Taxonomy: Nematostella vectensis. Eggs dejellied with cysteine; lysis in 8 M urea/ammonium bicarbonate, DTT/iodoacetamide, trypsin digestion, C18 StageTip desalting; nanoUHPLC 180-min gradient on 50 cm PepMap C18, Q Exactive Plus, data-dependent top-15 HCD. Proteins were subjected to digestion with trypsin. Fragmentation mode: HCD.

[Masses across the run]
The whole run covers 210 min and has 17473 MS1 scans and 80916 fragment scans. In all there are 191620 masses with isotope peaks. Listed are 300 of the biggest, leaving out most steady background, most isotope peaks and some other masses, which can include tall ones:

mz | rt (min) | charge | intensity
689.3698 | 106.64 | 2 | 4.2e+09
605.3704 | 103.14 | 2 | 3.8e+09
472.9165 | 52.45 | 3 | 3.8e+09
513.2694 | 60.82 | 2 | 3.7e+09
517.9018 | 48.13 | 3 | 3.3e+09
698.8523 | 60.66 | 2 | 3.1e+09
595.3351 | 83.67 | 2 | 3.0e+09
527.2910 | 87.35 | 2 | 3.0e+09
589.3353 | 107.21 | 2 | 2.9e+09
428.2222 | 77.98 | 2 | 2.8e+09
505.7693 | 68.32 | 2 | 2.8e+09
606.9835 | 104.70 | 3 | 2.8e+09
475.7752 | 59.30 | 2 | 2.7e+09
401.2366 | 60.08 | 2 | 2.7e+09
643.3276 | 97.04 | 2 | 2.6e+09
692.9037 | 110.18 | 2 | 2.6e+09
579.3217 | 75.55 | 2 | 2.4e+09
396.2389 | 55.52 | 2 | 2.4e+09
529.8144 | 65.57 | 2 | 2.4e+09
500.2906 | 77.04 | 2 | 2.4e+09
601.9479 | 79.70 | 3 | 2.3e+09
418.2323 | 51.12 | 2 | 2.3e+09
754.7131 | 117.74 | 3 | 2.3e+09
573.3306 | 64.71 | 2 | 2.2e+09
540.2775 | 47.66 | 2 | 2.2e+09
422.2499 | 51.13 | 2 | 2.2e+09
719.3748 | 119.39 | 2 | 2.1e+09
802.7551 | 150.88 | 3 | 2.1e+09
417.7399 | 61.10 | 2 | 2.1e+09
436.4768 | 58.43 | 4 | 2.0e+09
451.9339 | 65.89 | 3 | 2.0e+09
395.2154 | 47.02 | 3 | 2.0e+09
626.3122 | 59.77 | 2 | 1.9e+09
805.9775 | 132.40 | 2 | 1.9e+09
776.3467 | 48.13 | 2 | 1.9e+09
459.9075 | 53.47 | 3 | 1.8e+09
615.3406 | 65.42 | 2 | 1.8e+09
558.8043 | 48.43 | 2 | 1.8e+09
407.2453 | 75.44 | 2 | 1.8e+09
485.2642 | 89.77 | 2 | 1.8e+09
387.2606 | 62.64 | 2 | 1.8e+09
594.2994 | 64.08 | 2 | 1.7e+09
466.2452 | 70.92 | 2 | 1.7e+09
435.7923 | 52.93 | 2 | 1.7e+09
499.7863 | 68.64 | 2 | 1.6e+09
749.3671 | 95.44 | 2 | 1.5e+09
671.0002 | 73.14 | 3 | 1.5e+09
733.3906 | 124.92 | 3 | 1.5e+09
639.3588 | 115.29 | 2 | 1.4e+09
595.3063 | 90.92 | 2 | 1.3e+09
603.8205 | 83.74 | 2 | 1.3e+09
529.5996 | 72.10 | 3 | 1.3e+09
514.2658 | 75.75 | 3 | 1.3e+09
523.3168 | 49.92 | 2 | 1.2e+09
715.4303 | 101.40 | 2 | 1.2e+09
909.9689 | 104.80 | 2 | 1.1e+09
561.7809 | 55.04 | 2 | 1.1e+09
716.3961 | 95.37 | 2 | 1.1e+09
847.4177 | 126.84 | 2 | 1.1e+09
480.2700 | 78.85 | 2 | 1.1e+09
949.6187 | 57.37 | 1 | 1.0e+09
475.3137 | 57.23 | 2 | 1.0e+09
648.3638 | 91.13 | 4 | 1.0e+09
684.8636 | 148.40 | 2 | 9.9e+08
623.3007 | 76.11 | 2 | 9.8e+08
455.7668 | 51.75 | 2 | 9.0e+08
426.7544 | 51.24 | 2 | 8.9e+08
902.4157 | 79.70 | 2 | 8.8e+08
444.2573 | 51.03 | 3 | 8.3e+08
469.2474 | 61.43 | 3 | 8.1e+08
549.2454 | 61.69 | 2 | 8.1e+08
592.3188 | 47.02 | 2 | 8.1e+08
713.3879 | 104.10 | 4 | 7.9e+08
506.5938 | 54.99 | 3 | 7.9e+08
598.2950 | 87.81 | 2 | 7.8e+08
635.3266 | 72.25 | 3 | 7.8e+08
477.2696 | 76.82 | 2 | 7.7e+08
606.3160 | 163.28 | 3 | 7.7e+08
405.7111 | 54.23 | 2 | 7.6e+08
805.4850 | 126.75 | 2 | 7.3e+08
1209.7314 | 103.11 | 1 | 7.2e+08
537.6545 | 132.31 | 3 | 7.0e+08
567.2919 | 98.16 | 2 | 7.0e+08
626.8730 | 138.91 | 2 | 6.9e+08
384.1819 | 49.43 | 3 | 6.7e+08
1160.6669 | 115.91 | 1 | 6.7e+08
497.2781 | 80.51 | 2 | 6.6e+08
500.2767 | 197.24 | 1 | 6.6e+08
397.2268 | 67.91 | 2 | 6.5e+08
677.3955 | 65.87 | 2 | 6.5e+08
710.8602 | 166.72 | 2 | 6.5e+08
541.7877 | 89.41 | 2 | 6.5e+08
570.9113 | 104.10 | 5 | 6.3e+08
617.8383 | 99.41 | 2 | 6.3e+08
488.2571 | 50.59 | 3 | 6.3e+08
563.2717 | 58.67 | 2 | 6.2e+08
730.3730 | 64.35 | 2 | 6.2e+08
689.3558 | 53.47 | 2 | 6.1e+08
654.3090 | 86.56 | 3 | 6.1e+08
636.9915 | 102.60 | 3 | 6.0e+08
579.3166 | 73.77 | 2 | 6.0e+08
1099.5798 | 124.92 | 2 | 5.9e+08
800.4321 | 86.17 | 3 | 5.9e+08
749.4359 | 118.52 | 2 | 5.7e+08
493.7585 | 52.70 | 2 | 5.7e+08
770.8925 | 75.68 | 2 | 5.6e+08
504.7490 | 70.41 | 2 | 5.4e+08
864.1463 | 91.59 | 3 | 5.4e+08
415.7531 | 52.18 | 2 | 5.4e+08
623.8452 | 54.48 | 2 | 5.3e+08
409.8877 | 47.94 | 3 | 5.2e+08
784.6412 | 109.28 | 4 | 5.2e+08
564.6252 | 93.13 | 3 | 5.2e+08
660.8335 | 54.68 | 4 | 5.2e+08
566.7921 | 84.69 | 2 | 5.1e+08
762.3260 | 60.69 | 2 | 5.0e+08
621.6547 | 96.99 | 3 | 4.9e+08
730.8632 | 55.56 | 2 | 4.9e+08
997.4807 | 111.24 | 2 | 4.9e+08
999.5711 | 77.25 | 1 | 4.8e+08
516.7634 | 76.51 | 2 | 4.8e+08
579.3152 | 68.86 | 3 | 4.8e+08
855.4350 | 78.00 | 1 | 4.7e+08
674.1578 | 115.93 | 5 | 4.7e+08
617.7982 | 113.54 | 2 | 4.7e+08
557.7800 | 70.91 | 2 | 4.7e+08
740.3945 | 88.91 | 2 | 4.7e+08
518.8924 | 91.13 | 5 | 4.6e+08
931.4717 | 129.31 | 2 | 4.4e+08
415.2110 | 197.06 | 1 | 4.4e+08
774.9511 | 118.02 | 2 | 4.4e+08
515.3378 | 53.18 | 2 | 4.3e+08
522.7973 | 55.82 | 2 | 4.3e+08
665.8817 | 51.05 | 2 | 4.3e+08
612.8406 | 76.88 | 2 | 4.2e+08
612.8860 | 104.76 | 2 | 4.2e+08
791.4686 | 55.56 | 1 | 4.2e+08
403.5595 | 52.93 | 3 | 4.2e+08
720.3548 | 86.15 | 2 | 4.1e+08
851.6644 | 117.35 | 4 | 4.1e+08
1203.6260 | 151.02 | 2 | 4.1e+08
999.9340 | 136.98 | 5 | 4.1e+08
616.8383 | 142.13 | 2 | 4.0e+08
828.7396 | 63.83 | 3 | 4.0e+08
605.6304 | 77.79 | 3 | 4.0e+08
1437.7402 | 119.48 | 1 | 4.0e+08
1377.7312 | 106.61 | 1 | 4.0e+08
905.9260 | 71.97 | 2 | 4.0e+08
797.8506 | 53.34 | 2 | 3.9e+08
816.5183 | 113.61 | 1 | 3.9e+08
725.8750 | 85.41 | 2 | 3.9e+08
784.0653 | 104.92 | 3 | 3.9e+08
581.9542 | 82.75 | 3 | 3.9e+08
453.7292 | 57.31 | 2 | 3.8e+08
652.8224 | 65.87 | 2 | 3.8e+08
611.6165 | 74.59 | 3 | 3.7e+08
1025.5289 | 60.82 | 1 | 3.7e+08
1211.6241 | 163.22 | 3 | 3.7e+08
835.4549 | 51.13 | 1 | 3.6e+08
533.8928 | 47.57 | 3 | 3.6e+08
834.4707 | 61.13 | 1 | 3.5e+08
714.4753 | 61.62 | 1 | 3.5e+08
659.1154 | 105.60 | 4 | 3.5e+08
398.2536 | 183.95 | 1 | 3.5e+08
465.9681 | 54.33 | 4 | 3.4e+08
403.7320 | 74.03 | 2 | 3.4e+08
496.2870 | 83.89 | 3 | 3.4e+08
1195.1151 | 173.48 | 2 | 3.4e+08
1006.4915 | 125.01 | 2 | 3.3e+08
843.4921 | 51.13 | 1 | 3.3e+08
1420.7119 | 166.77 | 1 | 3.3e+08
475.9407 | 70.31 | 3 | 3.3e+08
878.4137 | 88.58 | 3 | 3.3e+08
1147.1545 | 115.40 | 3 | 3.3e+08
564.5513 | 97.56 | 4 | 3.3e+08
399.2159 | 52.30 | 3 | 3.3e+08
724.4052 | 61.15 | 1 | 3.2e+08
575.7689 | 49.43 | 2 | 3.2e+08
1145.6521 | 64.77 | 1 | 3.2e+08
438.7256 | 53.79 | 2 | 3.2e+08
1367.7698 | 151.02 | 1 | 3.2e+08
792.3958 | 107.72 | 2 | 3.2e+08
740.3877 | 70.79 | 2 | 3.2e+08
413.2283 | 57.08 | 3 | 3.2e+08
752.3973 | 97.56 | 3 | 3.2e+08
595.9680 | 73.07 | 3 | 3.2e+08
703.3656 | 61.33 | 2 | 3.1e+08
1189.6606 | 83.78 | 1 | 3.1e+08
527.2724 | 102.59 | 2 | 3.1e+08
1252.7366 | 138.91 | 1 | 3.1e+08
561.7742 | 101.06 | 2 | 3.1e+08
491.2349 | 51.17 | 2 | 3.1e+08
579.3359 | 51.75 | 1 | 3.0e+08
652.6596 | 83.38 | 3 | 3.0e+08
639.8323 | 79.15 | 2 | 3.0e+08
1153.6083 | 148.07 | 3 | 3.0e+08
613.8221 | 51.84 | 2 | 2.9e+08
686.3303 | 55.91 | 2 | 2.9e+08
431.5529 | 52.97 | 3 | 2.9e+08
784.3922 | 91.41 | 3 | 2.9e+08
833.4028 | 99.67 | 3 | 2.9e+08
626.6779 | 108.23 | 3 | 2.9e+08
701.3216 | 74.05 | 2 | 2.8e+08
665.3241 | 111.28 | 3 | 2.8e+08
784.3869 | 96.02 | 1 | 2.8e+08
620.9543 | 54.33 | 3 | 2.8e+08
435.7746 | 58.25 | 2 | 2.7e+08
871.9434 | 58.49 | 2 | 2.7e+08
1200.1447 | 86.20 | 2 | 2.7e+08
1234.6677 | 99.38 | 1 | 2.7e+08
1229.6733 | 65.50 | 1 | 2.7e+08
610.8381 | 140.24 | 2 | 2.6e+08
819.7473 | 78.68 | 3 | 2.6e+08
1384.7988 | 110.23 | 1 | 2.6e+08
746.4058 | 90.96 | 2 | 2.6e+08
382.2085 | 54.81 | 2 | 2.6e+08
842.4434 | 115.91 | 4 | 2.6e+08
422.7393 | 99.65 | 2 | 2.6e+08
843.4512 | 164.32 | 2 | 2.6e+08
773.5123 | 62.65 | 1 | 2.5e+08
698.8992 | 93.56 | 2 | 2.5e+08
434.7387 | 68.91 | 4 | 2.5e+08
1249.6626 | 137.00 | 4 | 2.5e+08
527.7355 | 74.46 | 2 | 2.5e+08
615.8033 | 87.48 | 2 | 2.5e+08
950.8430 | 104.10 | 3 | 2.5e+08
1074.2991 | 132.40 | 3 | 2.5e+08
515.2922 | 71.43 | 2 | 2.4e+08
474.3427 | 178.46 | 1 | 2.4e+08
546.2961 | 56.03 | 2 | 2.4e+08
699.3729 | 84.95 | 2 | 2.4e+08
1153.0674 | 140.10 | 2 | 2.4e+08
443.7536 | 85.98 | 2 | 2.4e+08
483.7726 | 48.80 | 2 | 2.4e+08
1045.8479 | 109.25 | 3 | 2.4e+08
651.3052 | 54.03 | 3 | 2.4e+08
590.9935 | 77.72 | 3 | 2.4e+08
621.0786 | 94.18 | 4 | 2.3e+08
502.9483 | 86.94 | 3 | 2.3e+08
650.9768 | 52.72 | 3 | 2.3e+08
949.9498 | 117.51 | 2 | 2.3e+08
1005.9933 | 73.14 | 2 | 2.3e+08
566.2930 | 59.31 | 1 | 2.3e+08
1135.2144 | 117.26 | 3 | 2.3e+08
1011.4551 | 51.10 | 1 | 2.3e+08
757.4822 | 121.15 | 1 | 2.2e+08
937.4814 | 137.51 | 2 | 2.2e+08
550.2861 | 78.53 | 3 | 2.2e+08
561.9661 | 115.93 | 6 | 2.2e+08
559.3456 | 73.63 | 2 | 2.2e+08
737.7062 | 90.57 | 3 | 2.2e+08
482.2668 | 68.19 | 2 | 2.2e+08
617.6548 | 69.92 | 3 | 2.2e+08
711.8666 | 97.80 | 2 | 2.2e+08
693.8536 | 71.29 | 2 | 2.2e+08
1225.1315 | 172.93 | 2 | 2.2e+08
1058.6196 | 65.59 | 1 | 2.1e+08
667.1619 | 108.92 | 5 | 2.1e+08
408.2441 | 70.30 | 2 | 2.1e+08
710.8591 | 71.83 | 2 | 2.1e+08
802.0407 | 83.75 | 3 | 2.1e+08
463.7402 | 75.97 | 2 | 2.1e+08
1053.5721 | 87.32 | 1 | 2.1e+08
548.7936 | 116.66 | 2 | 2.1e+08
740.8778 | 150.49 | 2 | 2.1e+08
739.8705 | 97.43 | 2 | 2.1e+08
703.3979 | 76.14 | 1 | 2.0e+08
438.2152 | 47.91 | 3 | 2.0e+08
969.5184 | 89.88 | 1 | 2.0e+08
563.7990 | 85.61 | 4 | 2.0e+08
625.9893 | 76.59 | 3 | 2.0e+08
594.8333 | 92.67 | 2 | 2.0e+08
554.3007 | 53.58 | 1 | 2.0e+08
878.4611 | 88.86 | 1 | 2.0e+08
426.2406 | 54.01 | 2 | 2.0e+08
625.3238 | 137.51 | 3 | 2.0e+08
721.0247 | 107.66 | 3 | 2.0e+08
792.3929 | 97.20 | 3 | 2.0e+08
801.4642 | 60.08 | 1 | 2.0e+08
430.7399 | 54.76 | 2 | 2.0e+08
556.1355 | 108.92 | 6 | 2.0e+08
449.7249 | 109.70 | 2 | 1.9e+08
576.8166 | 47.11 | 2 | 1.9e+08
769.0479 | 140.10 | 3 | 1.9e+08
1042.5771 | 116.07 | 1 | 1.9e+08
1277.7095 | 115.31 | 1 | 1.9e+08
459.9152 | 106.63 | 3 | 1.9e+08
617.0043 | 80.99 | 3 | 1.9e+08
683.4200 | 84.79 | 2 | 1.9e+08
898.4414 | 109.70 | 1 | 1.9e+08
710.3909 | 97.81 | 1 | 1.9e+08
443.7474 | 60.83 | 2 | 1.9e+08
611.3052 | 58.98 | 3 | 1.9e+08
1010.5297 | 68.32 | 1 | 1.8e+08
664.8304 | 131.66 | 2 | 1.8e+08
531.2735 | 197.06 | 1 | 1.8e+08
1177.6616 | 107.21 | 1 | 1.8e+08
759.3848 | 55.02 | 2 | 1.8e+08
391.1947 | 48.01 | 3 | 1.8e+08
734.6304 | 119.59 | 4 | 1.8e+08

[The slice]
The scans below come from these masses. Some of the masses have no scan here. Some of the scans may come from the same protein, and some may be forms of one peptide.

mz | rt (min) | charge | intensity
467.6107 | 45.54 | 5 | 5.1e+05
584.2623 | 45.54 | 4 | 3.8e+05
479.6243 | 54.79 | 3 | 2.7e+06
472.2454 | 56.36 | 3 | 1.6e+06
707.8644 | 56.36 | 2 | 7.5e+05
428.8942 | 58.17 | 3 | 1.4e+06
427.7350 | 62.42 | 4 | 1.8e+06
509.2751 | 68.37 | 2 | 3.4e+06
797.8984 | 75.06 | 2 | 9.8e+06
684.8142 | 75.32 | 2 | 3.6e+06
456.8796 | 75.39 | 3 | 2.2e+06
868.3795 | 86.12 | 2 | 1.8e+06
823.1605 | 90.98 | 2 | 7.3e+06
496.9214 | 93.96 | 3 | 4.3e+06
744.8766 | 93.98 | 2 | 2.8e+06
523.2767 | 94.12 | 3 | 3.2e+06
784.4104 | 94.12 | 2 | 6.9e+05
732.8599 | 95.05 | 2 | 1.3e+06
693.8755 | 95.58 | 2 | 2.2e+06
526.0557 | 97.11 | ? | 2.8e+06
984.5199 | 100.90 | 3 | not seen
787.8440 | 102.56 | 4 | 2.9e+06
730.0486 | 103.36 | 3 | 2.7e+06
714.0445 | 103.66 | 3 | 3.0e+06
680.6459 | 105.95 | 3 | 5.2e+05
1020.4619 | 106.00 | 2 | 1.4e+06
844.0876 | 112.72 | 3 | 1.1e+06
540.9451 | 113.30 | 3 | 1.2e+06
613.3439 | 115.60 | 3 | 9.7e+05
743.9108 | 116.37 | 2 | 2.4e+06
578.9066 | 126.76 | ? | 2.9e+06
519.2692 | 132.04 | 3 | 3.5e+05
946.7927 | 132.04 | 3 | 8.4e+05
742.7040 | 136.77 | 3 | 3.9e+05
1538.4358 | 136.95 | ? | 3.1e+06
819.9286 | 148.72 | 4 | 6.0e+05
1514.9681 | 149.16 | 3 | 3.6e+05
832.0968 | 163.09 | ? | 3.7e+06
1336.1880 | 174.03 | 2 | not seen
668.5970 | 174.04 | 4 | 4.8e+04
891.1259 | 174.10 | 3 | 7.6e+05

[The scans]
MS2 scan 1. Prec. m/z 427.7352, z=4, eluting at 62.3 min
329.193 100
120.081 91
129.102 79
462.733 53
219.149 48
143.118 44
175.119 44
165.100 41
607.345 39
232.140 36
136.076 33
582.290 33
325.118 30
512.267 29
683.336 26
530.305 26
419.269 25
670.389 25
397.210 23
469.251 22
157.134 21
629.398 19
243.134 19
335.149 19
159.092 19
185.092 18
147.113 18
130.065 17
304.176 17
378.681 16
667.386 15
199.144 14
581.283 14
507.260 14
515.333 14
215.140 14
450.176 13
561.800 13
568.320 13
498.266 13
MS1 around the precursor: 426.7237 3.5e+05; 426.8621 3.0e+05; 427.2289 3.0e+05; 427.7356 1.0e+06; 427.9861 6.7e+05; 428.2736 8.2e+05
Ion assignments: {"165.100": "y3^2", "175.119": "y1", "232.140": "y2", "329.193": "y3", "462.733": "b8^2", "469.251": "y5-H2O", "512.267": "b9^2", "530.305": "y11-H2O^2", "561.800": "b10^2", "568.320": "y6-H2O", "667.386": "y7-H2O"}
Possible peptides:
1. MKLEEGVHVVVGTPGR | very likely, 90%
Protein: RNA helicase (NEMVEDRAFT_v1g236625, A7RTJ5)

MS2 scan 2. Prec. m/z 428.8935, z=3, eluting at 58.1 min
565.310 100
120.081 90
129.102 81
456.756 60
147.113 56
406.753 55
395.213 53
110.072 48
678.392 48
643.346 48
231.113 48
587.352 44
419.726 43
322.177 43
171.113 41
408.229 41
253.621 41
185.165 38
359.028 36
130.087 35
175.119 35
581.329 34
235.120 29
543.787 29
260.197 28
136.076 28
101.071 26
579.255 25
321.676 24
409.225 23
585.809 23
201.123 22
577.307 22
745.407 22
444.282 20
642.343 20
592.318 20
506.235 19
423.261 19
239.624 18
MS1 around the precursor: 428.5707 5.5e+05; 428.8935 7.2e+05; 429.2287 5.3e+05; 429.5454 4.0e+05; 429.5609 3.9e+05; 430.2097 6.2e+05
Ion assignments: {"110.072": "imm(H)", "120.081": "imm(F)", "171.113": "a2", "175.119": "y1", "395.213": "y11^3", "408.229": "y7^2", "456.756": "y8^2", "506.235": "int. PSSPH", "543.787": "y10^2", "565.310": "y5", "592.318": "y11^2", "678.392": "y6"}
Possible peptides:
1. TPSSPHLGVFSR | near certain, 99%
Protein: TOG domain-containing protein (NEMVEDRAFT_v1g183698, A7RZB8)

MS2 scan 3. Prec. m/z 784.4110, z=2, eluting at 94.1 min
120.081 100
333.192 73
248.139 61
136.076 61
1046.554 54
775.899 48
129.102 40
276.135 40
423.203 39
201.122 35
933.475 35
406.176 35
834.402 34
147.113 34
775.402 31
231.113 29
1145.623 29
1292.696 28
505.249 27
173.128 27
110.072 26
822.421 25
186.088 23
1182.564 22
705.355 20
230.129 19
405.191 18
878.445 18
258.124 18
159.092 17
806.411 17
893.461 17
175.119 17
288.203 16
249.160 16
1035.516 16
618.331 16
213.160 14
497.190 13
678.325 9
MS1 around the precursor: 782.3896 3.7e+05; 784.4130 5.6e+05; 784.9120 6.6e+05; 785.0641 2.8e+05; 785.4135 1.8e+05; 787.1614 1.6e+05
Ion assignments: {"120.081": "imm(F)", "129.102": "y1-H2O", "147.113": "y1", "159.092": "imm(W)", "213.160": "int. VL", "248.139": "a2", "258.124": "b2-H2O", "276.135": "b2", "333.192": "y2", "405.191": "b3-H2O", "406.176": "b3-NH3", "423.203": "b3", "505.249": "b4-NH3", "618.331": "b10^2", "705.355": "y5", "775.402": "precursor-H2O^2", "775.899": "precursor-NH3^2", "834.402": "y6", "933.475": "y7", "1046.554": "y8", "1145.623": "y9", "1292.696": "y10"}
Possible peptides:
1. QFFVLVEKEDWK | near certain, 99%
Protein: RNA helicase (NEMVEDRAFT_v1g236625, A7RTJ5)

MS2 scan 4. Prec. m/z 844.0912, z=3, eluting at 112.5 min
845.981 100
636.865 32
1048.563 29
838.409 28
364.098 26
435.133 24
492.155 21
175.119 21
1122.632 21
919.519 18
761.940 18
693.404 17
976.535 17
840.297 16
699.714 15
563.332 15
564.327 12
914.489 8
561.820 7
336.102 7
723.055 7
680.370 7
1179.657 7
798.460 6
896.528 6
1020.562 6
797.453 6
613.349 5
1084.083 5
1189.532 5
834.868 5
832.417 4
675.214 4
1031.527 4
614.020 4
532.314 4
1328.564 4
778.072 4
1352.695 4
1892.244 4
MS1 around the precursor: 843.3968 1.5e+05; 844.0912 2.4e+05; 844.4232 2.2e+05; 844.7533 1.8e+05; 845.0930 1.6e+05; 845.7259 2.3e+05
Ion assignments: {"175.119": "y1", "336.102": "a3", "364.098": "b3", "435.133": "b4", "492.155": "b5", "563.332": "y10^2", "636.865": "y11^2", "675.214": "b7-H2O", "693.404": "y12^2", "723.055": "y20^3", "761.940": "y13^2", "797.453": "y14^2", "838.409": "precursor-NH3^3", "840.297": "b8", "845.981": "y15^2", "919.519": "y16^2", "976.535": "y17^2", "1048.563": "y19^2", "1084.083": "y20^2"}
Possible peptides:
1. C[+39.9949]GYAGSNFPAHIFPSMVGRPIIR | likely, 70%
2. something unlisted | long shot, 30%
Protein: Uncharacterized protein (NEMVEDRAFT_v1g186733, A7S7W1), if the peptide is right

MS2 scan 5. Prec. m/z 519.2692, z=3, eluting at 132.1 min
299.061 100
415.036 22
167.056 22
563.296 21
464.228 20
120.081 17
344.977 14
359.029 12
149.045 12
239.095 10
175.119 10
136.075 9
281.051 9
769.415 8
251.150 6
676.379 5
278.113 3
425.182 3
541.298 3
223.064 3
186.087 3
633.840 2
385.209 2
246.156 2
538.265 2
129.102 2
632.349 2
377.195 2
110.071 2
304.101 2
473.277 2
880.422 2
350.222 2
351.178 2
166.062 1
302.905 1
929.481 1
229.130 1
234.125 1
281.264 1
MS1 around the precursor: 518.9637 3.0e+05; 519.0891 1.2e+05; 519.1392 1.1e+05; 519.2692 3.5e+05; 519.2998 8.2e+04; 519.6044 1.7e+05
Ion assignments: {"120.081": "imm(F)", "136.075": "imm(Y)", "175.119": "y1", "229.130": "y2-NH3", "246.156": "y2", "278.113": "b2", "377.195": "y3", "425.182": "b3", "464.228": "y4", "538.265": "b4", "563.296": "y5", "676.379": "y6", "880.422": "b7"}
Possible peptides:
1. YNFLVNELVSMAR | near certain, 99%
Protein: Methyltransferase domain-containing protein (NEMVEDRAFT_v1g223766, A7T8E8)

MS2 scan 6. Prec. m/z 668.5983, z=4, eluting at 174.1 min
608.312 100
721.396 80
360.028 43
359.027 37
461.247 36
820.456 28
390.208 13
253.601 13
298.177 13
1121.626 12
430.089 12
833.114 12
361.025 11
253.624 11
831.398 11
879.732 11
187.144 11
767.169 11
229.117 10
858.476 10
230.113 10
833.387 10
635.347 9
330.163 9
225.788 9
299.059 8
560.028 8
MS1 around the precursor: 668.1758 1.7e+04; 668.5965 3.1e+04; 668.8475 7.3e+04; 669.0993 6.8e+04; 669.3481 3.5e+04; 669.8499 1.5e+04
Ion assignments: {"229.117": "b2", "230.113": "int. TQ", "330.163": "b3", "390.208": "y3", "461.247": "y4", "608.312": "y5", "721.396": "y6", "820.456": "y7", "831.398": "b7"}
Possible peptides:
1. LDTLC[+57.0215]DLYETLTITQAVIFANTR | very likely, 90%
Protein: RNA helicase (NEMVEDRAFT_v1g236625, A7RTJ5)

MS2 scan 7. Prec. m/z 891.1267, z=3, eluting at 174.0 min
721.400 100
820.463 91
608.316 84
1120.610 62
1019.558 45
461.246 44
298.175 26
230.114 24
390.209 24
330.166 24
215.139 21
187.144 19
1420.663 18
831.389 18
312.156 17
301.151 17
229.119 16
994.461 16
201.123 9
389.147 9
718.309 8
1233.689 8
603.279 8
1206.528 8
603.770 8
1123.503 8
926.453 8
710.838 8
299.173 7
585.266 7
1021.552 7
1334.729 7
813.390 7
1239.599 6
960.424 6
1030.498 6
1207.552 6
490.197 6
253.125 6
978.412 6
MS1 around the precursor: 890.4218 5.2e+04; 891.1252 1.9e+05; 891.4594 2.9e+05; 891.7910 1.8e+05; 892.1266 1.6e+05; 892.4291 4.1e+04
Same neutral mass as scan 6, in a different charge state and at about the same time. Recurring here: that scan's b2, b3, b7, y3, y4, y5, y6 and y7.
Ion assignments: {"187.144": "int. TL-CO", "201.123": "a2", "215.139": "int. TL", "229.119": "b2", "230.114": "int. TQ", "299.173": "int. QAV", "301.151": "int. TQA", "312.156": "b3-H2O", "330.166": "b3", "389.147": "int. LC[+57.0215]D", "390.209": "y3", "461.246": "y4", "490.197": "int. DTLC[+57.0215]", "585.266": "b5-H2O", "603.279": "b5", "608.316": "y5", "718.309": "b6", "721.400": "y6", "813.390": "b7-H2O", "820.463": "y7", "831.389": "b7", "994.461": "b8", "1019.558": "y9", "1120.610": "y10", "1123.503": "b9", "1206.528": "b10-H2O", "1233.689": "y11", "1334.729": "y12", "1420.663": "b12-H2O"}
Possible peptides:
1. LDTLC[+57.0215]DLYETLTITQAVIFANTR | near certain, 99%
Protein: RNA helicase (NEMVEDRAFT_v1g236625, A7RTJ5)

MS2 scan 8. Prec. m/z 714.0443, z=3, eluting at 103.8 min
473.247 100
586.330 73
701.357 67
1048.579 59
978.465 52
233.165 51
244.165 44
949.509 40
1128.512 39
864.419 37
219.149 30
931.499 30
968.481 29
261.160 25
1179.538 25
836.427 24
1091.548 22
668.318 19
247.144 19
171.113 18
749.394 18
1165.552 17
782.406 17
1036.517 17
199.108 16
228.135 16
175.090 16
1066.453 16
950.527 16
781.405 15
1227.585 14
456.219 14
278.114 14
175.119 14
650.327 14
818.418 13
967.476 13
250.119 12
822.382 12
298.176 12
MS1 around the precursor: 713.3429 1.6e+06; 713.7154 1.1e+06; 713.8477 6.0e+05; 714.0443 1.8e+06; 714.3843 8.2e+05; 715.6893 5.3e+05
Ion assignments: {"171.113": "b2", "175.119": "y1", "228.135": "int. QV", "250.119": "int. NY-CO", "278.114": "int. NY", "298.176": "int. LPS", "456.219": "y4-NH3", "473.247": "y4", "586.330": "y5", "650.327": "b6", "701.357": "y6", "749.394": "b7", "818.418": "b8-H2O", "836.427": "b8", "864.419": "y7", "931.499": "b9-H2O", "949.509": "b9", "978.465": "y8", "1048.579": "b10", "1091.548": "y9"}
Possible peptides:
1. GIDVHQVSLVINYDLPSNR as its M+1 isotope | near certain, 99%
Protein: RNA helicase (NEMVEDRAFT_v1g236625, A7RTJ5)

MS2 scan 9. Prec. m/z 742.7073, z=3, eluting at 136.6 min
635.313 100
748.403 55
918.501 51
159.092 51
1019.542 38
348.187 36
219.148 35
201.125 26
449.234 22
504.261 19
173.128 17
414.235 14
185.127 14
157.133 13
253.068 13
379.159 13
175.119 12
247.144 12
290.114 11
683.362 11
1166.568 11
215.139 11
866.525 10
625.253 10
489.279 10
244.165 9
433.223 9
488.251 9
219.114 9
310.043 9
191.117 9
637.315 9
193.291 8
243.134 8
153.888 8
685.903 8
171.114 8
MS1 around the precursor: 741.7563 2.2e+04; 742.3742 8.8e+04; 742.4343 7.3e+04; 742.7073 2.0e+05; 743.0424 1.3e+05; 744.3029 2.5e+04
Ion assignments: {"157.133": "int. AL-CO", "159.092": "imm(W)", "171.114": "int. GL", "185.127": "int. AL", "215.139": "int. LT", "219.148": "a2", "247.144": "b2", "348.187": "y4", "433.223": "b3", "449.234": "y5", "504.261": "b4", "635.313": "y6", "748.403": "y7", "918.501": "y9", "1019.542": "y10"}
Possible peptides:
1. VFWALTEGAC[+57.0215]ATGLLWTGGSK as its M+1 isotope | very likely, 90%
Protein: Uncharacterized protein (NEMVEDRAFT_v1g238795, A7RJS9)

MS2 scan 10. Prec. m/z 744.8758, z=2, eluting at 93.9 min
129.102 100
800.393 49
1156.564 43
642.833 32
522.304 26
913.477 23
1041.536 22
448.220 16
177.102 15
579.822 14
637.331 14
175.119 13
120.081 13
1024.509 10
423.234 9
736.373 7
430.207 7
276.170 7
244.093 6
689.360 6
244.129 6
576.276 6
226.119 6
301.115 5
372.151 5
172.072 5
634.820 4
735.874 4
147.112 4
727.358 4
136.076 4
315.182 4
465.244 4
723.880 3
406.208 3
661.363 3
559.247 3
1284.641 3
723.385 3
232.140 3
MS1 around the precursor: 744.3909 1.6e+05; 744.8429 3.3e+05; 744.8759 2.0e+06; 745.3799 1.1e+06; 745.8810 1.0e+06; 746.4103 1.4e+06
Ion assignments: {"120.081": "imm(F)", "136.076": "imm(Y)", "175.119": "y1", "177.102": "a2", "244.093": "int. DQ", "244.129": "int. KD", "276.170": "y2", "315.182": "b3-H2O", "406.208": "y3-NH3", "423.234": "y3", "430.207": "b4-H2O", "448.220": "b4", "522.304": "y4", "559.247": "b5-NH3", "576.276": "b5", "637.331": "y5", "642.833": "y10^2", "661.363": "a6", "689.360": "b6", "735.874": "precursor-H2O^2", "736.373": "precursor-NH3^2", "800.393": "y6", "913.477": "y7", "1024.509": "y8-NH3", "1041.536": "y8", "1156.564": "y9"}
Possible peptides:
1. GFKDQIYDVFTR | near certain, 99%
Protein: RNA helicase (NEMVEDRAFT_v1g236625, A7RTJ5)

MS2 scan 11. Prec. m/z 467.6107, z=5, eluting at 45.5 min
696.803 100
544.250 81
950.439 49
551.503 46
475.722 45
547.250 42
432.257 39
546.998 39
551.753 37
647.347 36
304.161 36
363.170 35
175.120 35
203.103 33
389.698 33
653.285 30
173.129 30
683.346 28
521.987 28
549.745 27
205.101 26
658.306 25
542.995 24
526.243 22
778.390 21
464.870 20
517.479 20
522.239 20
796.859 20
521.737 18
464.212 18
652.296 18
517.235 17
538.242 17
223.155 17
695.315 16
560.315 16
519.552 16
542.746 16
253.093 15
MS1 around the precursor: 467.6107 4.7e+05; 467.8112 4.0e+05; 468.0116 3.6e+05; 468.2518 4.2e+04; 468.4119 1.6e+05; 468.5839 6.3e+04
Ion assignments: {"175.120": "y1", "205.101": "a2", "253.093": "int. DH", "304.161": "y2", "363.170": "y9^3", "389.698": "y6^2", "432.257": "y3", "464.212": "precursor-NH3^5", "464.870": "y12^3", "475.722": "y8^2", "519.552": "b14^3", "544.250": "y9^2", "549.745": "b10-H2O^2", "560.315": "y4", "647.347": "y5", "653.285": "y11^2", "658.306": "y17^3", "696.803": "y12^2", "778.390": "y6", "796.859": "y14^2", "950.439": "y8"}
Possible peptides:
1. MTEKDHTVSSMHGDMSQKER | near certain, 99%
Protein: RNA helicase (NEMVEDRAFT_v1g236625, A7RTJ5)

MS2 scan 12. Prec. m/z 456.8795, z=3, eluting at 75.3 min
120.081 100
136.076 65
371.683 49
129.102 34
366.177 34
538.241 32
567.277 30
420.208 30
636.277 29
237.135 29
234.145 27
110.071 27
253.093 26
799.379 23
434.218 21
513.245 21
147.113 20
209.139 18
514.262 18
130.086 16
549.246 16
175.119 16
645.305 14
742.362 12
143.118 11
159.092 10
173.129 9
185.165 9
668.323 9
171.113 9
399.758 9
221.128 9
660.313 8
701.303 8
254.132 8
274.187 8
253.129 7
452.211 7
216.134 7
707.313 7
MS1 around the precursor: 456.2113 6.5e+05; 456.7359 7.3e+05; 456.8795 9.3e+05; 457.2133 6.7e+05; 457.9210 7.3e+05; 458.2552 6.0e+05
Ion assignments: {"110.071": "imm(H)", "120.081": "imm(F)", "129.102": "y1-H2O", "130.086": "y1-NH3", "136.076": "imm(Y)", "147.113": "y1", "159.092": "imm(W)", "209.139": "a2", "216.134": "y2-H2O", "234.145": "y2", "237.135": "b2", "420.208": "y4", "538.241": "b4", "567.277": "y5", "668.323": "y6", "701.303": "b5"}
Possible peptides:
1. HVWDYTFGESK | near certain, 99%
Protein: Uncharacterized protein (NEMVEDRAFT_v1g186733, A7S7W1)

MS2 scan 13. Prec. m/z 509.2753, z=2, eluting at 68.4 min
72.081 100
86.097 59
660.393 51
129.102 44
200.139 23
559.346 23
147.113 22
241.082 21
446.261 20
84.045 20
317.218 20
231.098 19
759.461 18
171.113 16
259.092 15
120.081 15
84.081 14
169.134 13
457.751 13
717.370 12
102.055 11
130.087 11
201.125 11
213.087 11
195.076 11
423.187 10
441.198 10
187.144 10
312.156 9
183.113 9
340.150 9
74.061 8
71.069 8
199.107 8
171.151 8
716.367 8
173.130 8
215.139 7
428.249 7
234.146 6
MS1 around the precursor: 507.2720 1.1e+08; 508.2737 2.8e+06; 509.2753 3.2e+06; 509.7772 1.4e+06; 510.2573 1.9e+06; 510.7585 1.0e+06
Ion assignments: {"72.081": "imm(V)", "74.061": "imm(T)", "84.045": "imm(E-H2O)", "84.081": "imm(K-NH3)", "86.097": "imm(L/I)", "102.055": "a1", "129.102": "y1-H2O", "130.087": "y1-NH3", "147.113": "y1", "171.113": "int. GI", "173.130": "int. VT-CO", "183.113": "int. VT-H2O", "187.144": "int. TL-CO", "201.125": "int. VT", "215.139": "int. TL", "231.098": "a2", "241.082": "b2-H2O", "259.092": "b2", "317.218": "y3", "340.150": "b3-H2O", "428.249": "y4-H2O", "441.198": "b4-H2O", "446.261": "y4", "559.346": "y5", "660.393": "y6", "759.461": "y7"}
Possible peptides:
1. EEVTLEGIK | near certain, 99%
Protein: RNA helicase (NEMVEDRAFT_v1g236625, A7RTJ5)

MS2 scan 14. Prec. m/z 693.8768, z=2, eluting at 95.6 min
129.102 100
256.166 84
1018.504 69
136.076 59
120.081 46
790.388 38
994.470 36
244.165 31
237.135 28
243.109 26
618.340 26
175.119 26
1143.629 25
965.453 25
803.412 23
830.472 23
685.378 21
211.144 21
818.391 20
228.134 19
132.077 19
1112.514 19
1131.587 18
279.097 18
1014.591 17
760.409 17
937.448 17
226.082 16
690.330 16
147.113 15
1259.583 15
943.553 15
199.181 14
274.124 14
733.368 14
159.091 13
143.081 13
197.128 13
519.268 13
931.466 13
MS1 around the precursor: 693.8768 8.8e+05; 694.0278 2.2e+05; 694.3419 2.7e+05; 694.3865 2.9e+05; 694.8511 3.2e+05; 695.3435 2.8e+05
Ion assignments: {"129.102": "y1-H2O", "143.081": "b2", "147.113": "y1", "256.166": "b3", "690.330": "y6", "803.412": "y7", "931.466": "y8", "1018.504": "y9", "1131.587": "y10"}
Possible peptides:
1. AALLSQIDDEIAK | near certain, 99%
Protein: TOG domain-containing protein (NEMVEDRAFT_v1g183698, A7RZB8)

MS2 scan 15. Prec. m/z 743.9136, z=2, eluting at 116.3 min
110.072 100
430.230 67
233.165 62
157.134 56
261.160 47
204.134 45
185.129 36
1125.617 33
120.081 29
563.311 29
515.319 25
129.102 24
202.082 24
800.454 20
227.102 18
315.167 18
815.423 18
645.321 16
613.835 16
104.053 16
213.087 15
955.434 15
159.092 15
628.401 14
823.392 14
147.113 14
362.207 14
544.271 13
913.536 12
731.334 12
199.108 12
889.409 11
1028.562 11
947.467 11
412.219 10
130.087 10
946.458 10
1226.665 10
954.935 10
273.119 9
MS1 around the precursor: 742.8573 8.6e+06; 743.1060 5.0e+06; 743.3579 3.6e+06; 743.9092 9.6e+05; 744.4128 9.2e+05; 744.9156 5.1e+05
Ion assignments: {"120.081": "imm(F)", "129.102": "y1-H2O", "130.087": "y1-NH3", "147.113": "y1", "233.165": "a2", "261.160": "b2", "362.207": "b3", "515.319": "y5", "563.311": "y11^2", "613.835": "y12^2", "628.401": "y6", "800.454": "y8", "913.536": "y9", "1028.562": "y10", "1125.617": "y11", "1226.665": "y12"}
Possible peptides:
1. FITPDLGDLPSALK | near certain, 99%
Protein: TOG domain-containing protein (NEMVEDRAFT_v1g183698, A7RZB8)

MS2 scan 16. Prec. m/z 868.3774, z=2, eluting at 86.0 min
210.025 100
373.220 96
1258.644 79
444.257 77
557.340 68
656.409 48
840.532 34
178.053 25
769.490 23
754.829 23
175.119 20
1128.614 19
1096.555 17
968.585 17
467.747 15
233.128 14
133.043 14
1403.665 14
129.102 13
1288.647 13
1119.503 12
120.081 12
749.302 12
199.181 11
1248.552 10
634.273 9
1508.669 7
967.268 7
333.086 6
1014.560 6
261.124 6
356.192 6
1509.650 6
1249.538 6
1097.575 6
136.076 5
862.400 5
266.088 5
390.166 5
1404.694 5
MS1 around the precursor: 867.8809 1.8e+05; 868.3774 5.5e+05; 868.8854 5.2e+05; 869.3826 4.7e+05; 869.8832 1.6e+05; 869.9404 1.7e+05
Ion assignments: {"133.043": "imm(C(cam))", "175.119": "y1", "333.086": "b3", "356.192": "y3-NH3", "373.220": "y3", "444.257": "y4", "557.340": "y5", "656.409": "y6", "769.490": "y7", "840.532": "y8", "967.268": "b8", "968.585": "y9", "1128.614": "y10", "1288.647": "y11", "1403.665": "y12"}
Possible peptides:
1. N[+0.9840]GC[+57.0215]DC[+57.0215]C[+57.0215]QALVLAPTR | near certain, 98%
Protein: RNA helicase (NEMVEDRAFT_v1g236625, A7RTJ5)

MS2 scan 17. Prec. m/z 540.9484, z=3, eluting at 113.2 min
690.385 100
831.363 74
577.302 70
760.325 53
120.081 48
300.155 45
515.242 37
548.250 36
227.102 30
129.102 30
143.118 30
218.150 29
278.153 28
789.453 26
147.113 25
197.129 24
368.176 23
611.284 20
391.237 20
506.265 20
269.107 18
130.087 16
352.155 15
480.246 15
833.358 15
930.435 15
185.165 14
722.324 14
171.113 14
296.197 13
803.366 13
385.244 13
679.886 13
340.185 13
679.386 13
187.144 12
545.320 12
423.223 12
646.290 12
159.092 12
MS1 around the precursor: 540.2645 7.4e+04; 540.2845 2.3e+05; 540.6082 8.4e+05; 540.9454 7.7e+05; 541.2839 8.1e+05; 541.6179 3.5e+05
Ion assignments: {"120.081": "imm(F)", "129.102": "y1-H2O", "130.087": "y1-NH3", "143.118": "int. AV-CO", "147.113": "y1", "171.113": "int. AV", "269.107": "b2", "278.153": "y2", "300.155": "int. LAD", "352.155": "b6^2", "368.176": "b3", "391.237": "y3", "506.265": "y4", "515.242": "b4", "577.302": "y5", "646.290": "b5", "690.385": "y6", "760.325": "b7", "789.453": "y7", "803.366": "a8", "831.363": "b8", "930.435": "b9"}
Possible peptides:
1. HMVFMGGAVLADIMK as its M+1 isotope | very likely, 90%
Protein: Uncharacterized protein (NEMVEDRAFT_v1g186733, A7S7W1)

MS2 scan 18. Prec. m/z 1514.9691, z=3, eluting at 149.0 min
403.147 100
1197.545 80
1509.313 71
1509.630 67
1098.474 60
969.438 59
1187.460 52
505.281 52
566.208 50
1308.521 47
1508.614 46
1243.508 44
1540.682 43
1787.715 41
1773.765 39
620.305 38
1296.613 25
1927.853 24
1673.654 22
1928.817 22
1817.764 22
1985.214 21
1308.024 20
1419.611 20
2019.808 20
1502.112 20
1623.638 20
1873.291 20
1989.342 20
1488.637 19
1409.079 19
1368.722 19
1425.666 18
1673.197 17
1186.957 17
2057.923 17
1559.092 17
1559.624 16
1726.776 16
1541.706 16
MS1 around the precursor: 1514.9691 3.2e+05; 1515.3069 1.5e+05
Ion assignments: no assignments
Possible peptides: no peptide assigned

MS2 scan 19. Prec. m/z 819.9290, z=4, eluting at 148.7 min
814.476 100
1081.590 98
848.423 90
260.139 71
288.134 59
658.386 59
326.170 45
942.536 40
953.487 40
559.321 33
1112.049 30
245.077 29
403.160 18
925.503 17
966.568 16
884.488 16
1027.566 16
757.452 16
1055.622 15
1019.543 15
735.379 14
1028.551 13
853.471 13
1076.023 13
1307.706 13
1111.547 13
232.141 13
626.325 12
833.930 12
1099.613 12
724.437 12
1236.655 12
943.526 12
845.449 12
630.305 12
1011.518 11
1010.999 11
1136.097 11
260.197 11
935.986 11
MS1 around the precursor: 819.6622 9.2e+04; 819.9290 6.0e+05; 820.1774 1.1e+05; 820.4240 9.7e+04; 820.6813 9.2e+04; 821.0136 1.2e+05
Ion assignments: {"232.141": "y2", "245.077": "int. DE", "326.170": "int. PLD", "559.321": "y5", "658.386": "y6", "735.379": "b13^2", "757.452": "y7", "814.476": "y8", "848.423": "b15^2", "925.503": "y9-NH3", "942.536": "y9", "953.487": "b17^2", "1010.999": "b18^2", "1055.622": "y10"}
Possible peptides:
1. MLSSDDKMIHVVLPEPLDEALQGVVEVVGR as its M+1 isotope | very likely, 90%
Protein: Replication protein A 14 kDa subunit (NEMVEDRAFT_v1g236362, A7RHZ6)

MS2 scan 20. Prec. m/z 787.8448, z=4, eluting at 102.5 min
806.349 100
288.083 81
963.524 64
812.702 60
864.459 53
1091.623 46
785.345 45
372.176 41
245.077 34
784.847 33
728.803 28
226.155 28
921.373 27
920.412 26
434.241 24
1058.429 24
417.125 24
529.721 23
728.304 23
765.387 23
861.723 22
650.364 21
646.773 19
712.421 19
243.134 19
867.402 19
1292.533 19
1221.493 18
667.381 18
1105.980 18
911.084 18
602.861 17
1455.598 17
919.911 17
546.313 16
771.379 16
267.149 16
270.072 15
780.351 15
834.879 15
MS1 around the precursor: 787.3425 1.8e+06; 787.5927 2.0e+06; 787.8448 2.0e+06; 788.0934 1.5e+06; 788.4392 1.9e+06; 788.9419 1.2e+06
Ion assignments: no assignments
Possible peptides: unidentified

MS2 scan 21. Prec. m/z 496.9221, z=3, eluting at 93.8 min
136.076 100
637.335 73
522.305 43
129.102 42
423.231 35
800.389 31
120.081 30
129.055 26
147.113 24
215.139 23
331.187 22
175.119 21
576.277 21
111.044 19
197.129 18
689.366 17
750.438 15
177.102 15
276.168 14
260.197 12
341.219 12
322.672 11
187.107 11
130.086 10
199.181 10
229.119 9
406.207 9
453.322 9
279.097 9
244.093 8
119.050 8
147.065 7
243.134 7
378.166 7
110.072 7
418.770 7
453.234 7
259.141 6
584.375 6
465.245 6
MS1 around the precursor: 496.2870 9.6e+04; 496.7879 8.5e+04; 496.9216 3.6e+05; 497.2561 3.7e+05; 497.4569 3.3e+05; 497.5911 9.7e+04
The same neutral mass as scan 10, at another charge and at about the same time. Shared peaks include scan 10's b5, b6, y1, y2, y3, y4, y5 and y6.
Ion assignments: {"120.081": "imm(F)", "136.076": "imm(Y)", "175.119": "y1", "177.102": "a2", "244.093": "int. DQ", "259.141": "y2-NH3", "276.168": "y2", "279.097": "int. YD", "378.166": "int. YDV", "406.207": "y3-NH3", "423.231": "y3", "522.305": "y4", "576.277": "b5", "637.335": "y5", "689.366": "b6", "800.389": "y6"}
Possible peptides:
1. GFKDQIYDVFTR | near certain, 99%
Protein: RNA helicase (NEMVEDRAFT_v1g236625, A7RTJ5)

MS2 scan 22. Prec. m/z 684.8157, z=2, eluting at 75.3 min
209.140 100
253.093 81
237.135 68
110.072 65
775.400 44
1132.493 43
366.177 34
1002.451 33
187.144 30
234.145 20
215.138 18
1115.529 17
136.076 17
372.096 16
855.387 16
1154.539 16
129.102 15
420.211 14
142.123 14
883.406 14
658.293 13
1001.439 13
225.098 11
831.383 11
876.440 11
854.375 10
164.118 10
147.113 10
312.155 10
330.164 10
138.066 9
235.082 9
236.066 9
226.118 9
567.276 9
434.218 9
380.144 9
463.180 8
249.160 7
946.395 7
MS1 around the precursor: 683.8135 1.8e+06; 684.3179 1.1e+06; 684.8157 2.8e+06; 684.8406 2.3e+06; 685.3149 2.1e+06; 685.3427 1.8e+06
The same neutral mass as scan 12, in a different charge state and at about the same time. Recurring here: scan 12's b2, y1, y2, y4 and y5.
Ion assignments: {"110.072": "imm(H)", "129.102": "y1-H2O", "136.076": "imm(Y)", "147.113": "y1", "209.140": "a2", "234.145": "y2", "237.135": "b2", "380.144": "int. DYT", "420.211": "y4", "567.276": "y5", "831.383": "y7", "1132.493": "y9"}
Possible peptides:
1. HVWDYTFGESK | near certain, 99%
Protein: Uncharacterized protein (NEMVEDRAFT_v1g186733, A7S7W1)

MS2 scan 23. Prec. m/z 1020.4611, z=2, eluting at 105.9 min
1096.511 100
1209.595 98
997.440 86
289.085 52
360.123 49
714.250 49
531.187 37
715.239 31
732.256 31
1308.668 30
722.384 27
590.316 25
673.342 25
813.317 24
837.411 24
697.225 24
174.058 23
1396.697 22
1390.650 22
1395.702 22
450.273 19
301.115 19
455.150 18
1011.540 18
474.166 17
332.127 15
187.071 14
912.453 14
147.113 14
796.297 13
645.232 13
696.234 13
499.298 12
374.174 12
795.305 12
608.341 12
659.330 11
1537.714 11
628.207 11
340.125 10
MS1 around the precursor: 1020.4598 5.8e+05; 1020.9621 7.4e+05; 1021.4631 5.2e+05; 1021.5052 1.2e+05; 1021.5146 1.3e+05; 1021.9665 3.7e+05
Ion assignments: {"147.113": "y1", "174.058": "b1", "187.071": "int. DA", "289.085": "b2", "301.115": "int. DAN", "332.127": "a3", "360.123": "b3", "450.273": "y4", "474.166": "b4", "531.187": "b5", "608.341": "y6", "628.207": "b6-NH3", "645.232": "b6", "714.250": "b7-H2O", "715.239": "b7-NH3", "722.384": "y7", "732.256": "b7", "813.317": "b8-H2O", "837.411": "y8", "997.440": "y9", "1096.511": "y10", "1209.595": "y11", "1308.668": "y12", "1395.702": "y13", "1396.697": "y13+i"}
Possible peptides:
1. [+42.0106]-MDANGNSVIVC[+57.0215]DNGTGFVK | near certain, 99%
Protein: Uncharacterized protein (NEMVEDRAFT_v1g186733, A7S7W1)

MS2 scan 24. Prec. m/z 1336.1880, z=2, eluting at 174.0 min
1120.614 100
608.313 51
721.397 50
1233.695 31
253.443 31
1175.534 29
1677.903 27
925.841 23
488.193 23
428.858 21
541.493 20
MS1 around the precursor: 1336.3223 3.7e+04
The same neutral mass as scan 7, at another charge and at about the same time. Recurring here: scan 7's y5, y6, y10 and y11.
Ion assignments: {"608.313": "y5", "721.397": "y6", "1120.614": "y10", "1233.695": "y11", "1677.903": "y15"}
Possible peptides:
1. LDTLC[+57.0215]DLYETLTITQAVIFANTR | toss-up, 60%
2. something unlisted | toss-up, 40%
Protein: RNA helicase (NEMVEDRAFT_v1g236625, A7RTJ5), if the peptide is right

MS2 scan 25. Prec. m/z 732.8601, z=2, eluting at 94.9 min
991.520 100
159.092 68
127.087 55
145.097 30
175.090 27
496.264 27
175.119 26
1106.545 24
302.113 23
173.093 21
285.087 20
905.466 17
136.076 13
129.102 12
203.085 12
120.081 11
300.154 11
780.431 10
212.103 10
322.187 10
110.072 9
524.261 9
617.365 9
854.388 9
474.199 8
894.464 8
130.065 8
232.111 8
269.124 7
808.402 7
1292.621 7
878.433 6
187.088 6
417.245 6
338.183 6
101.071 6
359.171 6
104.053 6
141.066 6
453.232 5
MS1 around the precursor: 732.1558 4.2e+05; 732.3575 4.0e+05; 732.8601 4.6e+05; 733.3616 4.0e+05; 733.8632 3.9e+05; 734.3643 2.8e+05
Ion assignments: {"136.076": "imm(Y)", "145.097": "a2", "159.092": "imm(W)", "173.093": "b2", "175.119": "y1", "212.103": "int. PN", "302.113": "int. WD", "359.171": "b3", "417.245": "y3", "474.199": "b4", "496.264": "y8^2", "617.365": "y5", "780.431": "y6", "894.464": "y7", "991.520": "y8", "1106.545": "y9", "1292.621": "y10"}
Possible peptides:
1. TAWDPNYSILER | near certain, 99%
Protein: Methyltransferase domain-containing protein (NEMVEDRAFT_v1g223766, A7T8E8)

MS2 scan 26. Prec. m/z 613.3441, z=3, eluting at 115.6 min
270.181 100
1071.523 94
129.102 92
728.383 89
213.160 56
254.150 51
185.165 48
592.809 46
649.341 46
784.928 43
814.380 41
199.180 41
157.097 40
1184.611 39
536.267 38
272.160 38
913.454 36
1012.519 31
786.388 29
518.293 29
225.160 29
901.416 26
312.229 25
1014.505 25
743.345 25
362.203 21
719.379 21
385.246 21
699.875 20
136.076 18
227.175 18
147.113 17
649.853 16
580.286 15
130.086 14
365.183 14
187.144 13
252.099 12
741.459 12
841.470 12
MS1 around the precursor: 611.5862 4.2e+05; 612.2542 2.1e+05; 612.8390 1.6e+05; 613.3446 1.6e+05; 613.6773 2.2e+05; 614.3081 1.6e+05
Ion assignments: {"129.102": "a2", "130.086": "y1-NH3", "147.113": "y1", "157.097": "b2", "185.165": "int. VI-CO", "199.180": "int. IL-CO", "213.160": "int. VI", "227.175": "int. IL", "254.150": "int. LGT-H2O", "270.181": "b3", "272.160": "int. LGT", "362.203": "y4", "385.246": "int. ILGT", "518.293": "y6", "536.267": "y11^2", "592.809": "y12^2", "649.341": "y7", "699.875": "y14^2", "719.379": "y15-H2O^2", "728.383": "y15^2", "784.928": "y16^2", "786.388": "y8", "841.470": "y17^2", "901.416": "y9", "1014.505": "y10", "1071.523": "y11", "1184.611": "y12"}
Possible peptides:
1. GVILGTLLGLDHMGVSGAK | near certain, 99%
Protein: 15-hydroxyprostaglandin dehydrogenase [NAD(+)] (NEMVEDRAFT_v1g230205, A7SGX6)

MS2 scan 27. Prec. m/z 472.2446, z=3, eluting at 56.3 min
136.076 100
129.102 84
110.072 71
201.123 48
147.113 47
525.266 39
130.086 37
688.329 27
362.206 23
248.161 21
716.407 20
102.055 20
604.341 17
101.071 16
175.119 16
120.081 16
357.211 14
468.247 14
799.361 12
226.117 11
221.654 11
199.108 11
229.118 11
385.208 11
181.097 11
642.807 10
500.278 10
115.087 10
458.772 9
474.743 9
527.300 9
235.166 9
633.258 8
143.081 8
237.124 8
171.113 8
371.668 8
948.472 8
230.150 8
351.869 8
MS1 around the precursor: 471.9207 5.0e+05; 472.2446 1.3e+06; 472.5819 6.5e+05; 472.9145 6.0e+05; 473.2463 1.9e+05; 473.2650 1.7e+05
Ion assignments: {"101.071": "imm(Q)", "102.055": "imm(E)", "129.102": "y1-H2O", "130.086": "y1-NH3", "136.076": "imm(Y)", "147.113": "y1", "201.123": "int. DI-CO", "229.118": "int. DI", "230.150": "y2-H2O", "248.161": "y2", "357.211": "b3", "362.206": "y3", "525.266": "y4", "642.807": "y10-NH3^2", "688.329": "y5", "799.361": "y6-NH3"}
Possible peptides:
1. LKDIEQYYNTK | near certain, 99%
Protein: RNA helicase (NEMVEDRAFT_v1g236625, A7RTJ5)

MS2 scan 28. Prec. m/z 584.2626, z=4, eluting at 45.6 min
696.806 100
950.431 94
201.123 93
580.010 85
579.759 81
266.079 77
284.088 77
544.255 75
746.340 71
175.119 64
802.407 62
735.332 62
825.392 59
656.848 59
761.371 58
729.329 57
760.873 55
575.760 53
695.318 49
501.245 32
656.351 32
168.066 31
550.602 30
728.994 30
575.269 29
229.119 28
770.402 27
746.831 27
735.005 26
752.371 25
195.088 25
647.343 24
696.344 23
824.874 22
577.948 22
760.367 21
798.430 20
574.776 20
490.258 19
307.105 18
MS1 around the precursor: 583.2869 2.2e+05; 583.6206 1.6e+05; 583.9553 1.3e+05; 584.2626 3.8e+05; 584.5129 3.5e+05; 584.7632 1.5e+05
Same neutral mass as scan 11, at another charge and at about the same time. Recurring here: scan 11's y1, y5, y8, y9^2 and y12^2.
Ion assignments: {"175.119": "y1", "544.255": "y9^2", "579.759": "precursor-H2O^4", "580.010": "precursor-NH3^4", "647.343": "y5", "696.806": "y12^2", "735.005": "y19^3", "746.340": "y13^2", "760.367": "y6-H2O", "761.371": "y6-NH3", "950.431": "y8"}
Possible peptides:
1. MTEKDHTVSSMHGDMSQKER | very likely, 90%
Protein: RNA helicase (NEMVEDRAFT_v1g236625, A7RTJ5)

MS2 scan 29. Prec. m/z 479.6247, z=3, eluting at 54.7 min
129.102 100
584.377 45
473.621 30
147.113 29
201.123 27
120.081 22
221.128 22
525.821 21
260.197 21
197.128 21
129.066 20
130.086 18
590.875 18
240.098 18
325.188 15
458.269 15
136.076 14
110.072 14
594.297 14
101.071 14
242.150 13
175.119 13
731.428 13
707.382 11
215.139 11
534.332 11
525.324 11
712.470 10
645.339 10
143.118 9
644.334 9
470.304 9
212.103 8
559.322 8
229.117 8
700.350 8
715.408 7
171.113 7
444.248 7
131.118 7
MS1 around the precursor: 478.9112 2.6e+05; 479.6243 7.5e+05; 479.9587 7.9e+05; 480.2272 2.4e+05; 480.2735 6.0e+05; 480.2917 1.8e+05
Ion assignments: {"101.071": "a1", "129.102": "y1-H2O", "130.086": "y1-NH3", "147.113": "y1", "240.098": "b2-NH3", "260.197": "y2", "325.188": "int. PVQ", "470.304": "y8^2", "473.621": "precursor-H2O^3", "525.821": "y9-NH3^2", "534.332": "y9^2", "584.377": "y5", "590.875": "y10^2", "594.297": "b5-H2O", "707.382": "b6-H2O", "712.470": "y6"}
Possible peptides:
1. QQLQNIKPVQLK | near certain, 99%
Protein: TOG domain-containing protein (NEMVEDRAFT_v1g183698, A7RZB8)

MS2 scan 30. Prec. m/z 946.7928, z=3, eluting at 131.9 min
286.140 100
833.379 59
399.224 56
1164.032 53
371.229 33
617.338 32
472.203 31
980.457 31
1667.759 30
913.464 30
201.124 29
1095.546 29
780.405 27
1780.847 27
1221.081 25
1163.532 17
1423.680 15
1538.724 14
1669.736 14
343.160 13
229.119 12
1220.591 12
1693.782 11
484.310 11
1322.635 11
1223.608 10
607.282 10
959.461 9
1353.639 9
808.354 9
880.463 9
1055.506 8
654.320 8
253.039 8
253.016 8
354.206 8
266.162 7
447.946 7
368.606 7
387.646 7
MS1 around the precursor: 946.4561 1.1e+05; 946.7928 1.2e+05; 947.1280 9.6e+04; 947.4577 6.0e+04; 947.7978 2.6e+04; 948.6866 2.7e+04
Ion assignments: {"201.124": "int. ID-CO", "229.119": "int. ID", "266.162": "y2-H2O", "286.140": "b3", "371.229": "a4", "399.224": "b4", "617.338": "y5", "780.405": "y6", "1055.506": "y18^2", "1095.546": "y9", "1164.032": "y20^2", "1223.608": "y10", "1423.680": "y12", "1538.724": "y13", "1667.759": "y14", "1780.847": "y15"}
Possible peptides:
1. GIDILGC[+57.0215]TN[+0.9840]LIEDAEQSEVYGYLHK | likely, 75%
2. GIDILGC[+57.0215]TNLIEDAEQSEVYGYLHK as its M+1 isotope | long shot, 15%
Deamidation and a 13C precursor both add about 1 Da.
Protein: TOG domain-containing protein (NEMVEDRAFT_v1g183698, A7RZB8)

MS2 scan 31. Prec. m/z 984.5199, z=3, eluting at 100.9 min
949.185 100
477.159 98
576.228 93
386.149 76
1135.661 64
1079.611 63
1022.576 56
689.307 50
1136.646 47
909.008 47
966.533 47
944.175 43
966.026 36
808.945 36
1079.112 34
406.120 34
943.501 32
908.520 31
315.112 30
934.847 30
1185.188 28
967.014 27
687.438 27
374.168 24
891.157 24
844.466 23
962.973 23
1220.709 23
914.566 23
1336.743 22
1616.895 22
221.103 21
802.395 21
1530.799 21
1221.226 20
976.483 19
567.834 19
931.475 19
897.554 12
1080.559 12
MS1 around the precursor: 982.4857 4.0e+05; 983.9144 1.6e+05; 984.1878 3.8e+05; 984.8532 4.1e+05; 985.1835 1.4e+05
Ion assignments: no assignments
Possible peptides: none found

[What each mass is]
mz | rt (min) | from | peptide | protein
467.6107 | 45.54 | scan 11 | MTEKDHTVSSMHGDMSQKER | RNA helicase (A7RTJ5)
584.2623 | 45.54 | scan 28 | MTEKDHTVSSMHGDMSQKER | RNA helicase (A7RTJ5)
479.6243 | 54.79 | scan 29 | QQLQNIKPVQLK | TOG domain-containing protein (A7RZB8)
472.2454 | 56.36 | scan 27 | LKDIEQYYNTK | RNA helicase (A7RTJ5)
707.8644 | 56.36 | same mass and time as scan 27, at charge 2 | LKDIEQYYNTK | RNA helicase (A7RTJ5)
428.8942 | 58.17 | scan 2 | TPSSPHLGVFSR | TOG domain-containing protein (A7RZB8)
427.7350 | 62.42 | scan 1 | MKLEEGVHVVVGTPGR | RNA helicase (A7RTJ5)
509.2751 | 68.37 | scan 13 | EEVTLEGIK | RNA helicase (A7RTJ5)
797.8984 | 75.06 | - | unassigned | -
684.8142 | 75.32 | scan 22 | HVWDYTFGESK | Uncharacterized protein (A7S7W1)
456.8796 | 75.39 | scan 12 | HVWDYTFGESK | Uncharacterized protein (A7S7W1)
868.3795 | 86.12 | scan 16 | N[+0.9840]GC[+57.0215]DC[+57.0215]C[+57.0215]QALVLAPTR | RNA helicase (A7RTJ5)
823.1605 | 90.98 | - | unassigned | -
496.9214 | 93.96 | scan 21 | GFKDQIYDVFTR | RNA helicase (A7RTJ5)
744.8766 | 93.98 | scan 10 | GFKDQIYDVFTR | RNA helicase (A7RTJ5)
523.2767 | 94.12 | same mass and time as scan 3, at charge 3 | QFFVLVEKEDWK | RNA helicase (A7RTJ5)
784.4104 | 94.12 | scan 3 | QFFVLVEKEDWK | RNA helicase (A7RTJ5)
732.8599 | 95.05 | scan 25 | TAWDPNYSILER | Methyltransferase domain-containing protein (A7T8E8)
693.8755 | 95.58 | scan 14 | AALLSQIDDEIAK | TOG domain-containing protein (A7RZB8)
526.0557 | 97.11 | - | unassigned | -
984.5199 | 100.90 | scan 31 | unassigned | -
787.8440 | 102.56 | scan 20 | unassigned | -
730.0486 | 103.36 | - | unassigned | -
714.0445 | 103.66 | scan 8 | GIDVHQVSLVINYDLPSNR as its M+1 isotope | RNA helicase (A7RTJ5)
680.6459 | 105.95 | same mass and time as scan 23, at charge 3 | [+42.0106]-MDANGNSVIVC[+57.0215]DNGTGFVK | Uncharacterized protein (A7S7W1)
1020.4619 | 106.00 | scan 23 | [+42.0106]-MDANGNSVIVC[+57.0215]DNGTGFVK | Uncharacterized protein (A7S7W1)
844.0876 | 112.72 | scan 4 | C[+39.9949]GYAGSNFPAHIFPSMVGRPIIR (uncertain) | Uncharacterized protein (A7S7W1), if the peptide is right
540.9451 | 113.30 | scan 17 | HMVFMGGAVLADIMK as its M+1 isotope | Uncharacterized protein (A7S7W1)
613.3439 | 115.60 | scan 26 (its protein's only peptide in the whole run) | GVILGTLLGLDHMGVSGAK | 15-hydroxyprostaglandin dehydrogenase [NAD(+)] (A7SGX6) (rests on one peptide)
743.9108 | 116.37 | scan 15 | FITPDLGDLPSALK | TOG domain-containing protein (A7RZB8)
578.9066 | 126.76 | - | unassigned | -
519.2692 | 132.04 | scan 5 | YNFLVNELVSMAR | Methyltransferase domain-containing protein (A7T8E8)
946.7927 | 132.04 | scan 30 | GIDILGC[+57.0215]TN[+0.9840]LIEDAEQSEVYGYLHK (uncertain) | TOG domain-containing protein (A7RZB8)
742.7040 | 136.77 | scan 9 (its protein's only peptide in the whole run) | VFWALTEGAC[+57.0215]ATGLLWTGGSK as its M+1 isotope | Uncharacterized protein (A7RJS9) (rests on one peptide)
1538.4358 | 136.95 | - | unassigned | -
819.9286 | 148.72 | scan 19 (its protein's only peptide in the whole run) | MLSSDDKMIHVVLPEPLDEALQGVVEVVGR as its M+1 isotope | Replication protein A 14 kDa subunit (A7RHZ6) (rests on one peptide)
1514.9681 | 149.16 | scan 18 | unassigned | -
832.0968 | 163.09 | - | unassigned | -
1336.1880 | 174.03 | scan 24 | LDTLC[+57.0215]DLYETLTITQAVIFANTR (uncertain) | RNA helicase (A7RTJ5), if the peptide is right
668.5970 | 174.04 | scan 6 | LDTLC[+57.0215]DLYETLTITQAVIFANTR | RNA helicase (A7RTJ5)
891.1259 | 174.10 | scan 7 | LDTLC[+57.0215]DLYETLTITQAVIFANTR | RNA helicase (A7RTJ5)

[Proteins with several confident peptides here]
- Scans 1, 3, 6, 7, 8, 10, 11, 13, 16, 21, 27 and 28: 9 peptides of RNA helicase (NEMVEDRAFT_v1g236625, A7RTJ5). These scans cover residues 103-117, 152-167, 197-208, 245-288, 298-317, 341-359 and 390-400 of its 412 residues. Scan 24 may belong here too.
- Scans 2, 14, 15, 29 and 30: 5 peptides of TOG domain-containing protein (NEMVEDRAFT_v1g183698, A7RZB8). These scans cover residues 202-213, 776-788, 876-889, 1490-1501 and 1744-1768 of its 1987 residues.
- Scans 5 and 25: 2 peptides of Methyltransferase domain-containing protein (NEMVEDRAFT_v1g223766, A7T8E8). These scans cover residues 50-62 and 170-181 of its 248 residues.
- Scans 12, 17, 22 and 23: 3 peptides of Uncharacterized protein (NEMVEDRAFT_v1g186733, A7S7W1). These scans cover residues 1-19, 87-97 and 352-366 of its 394 residues. Scan 4 may belong here too.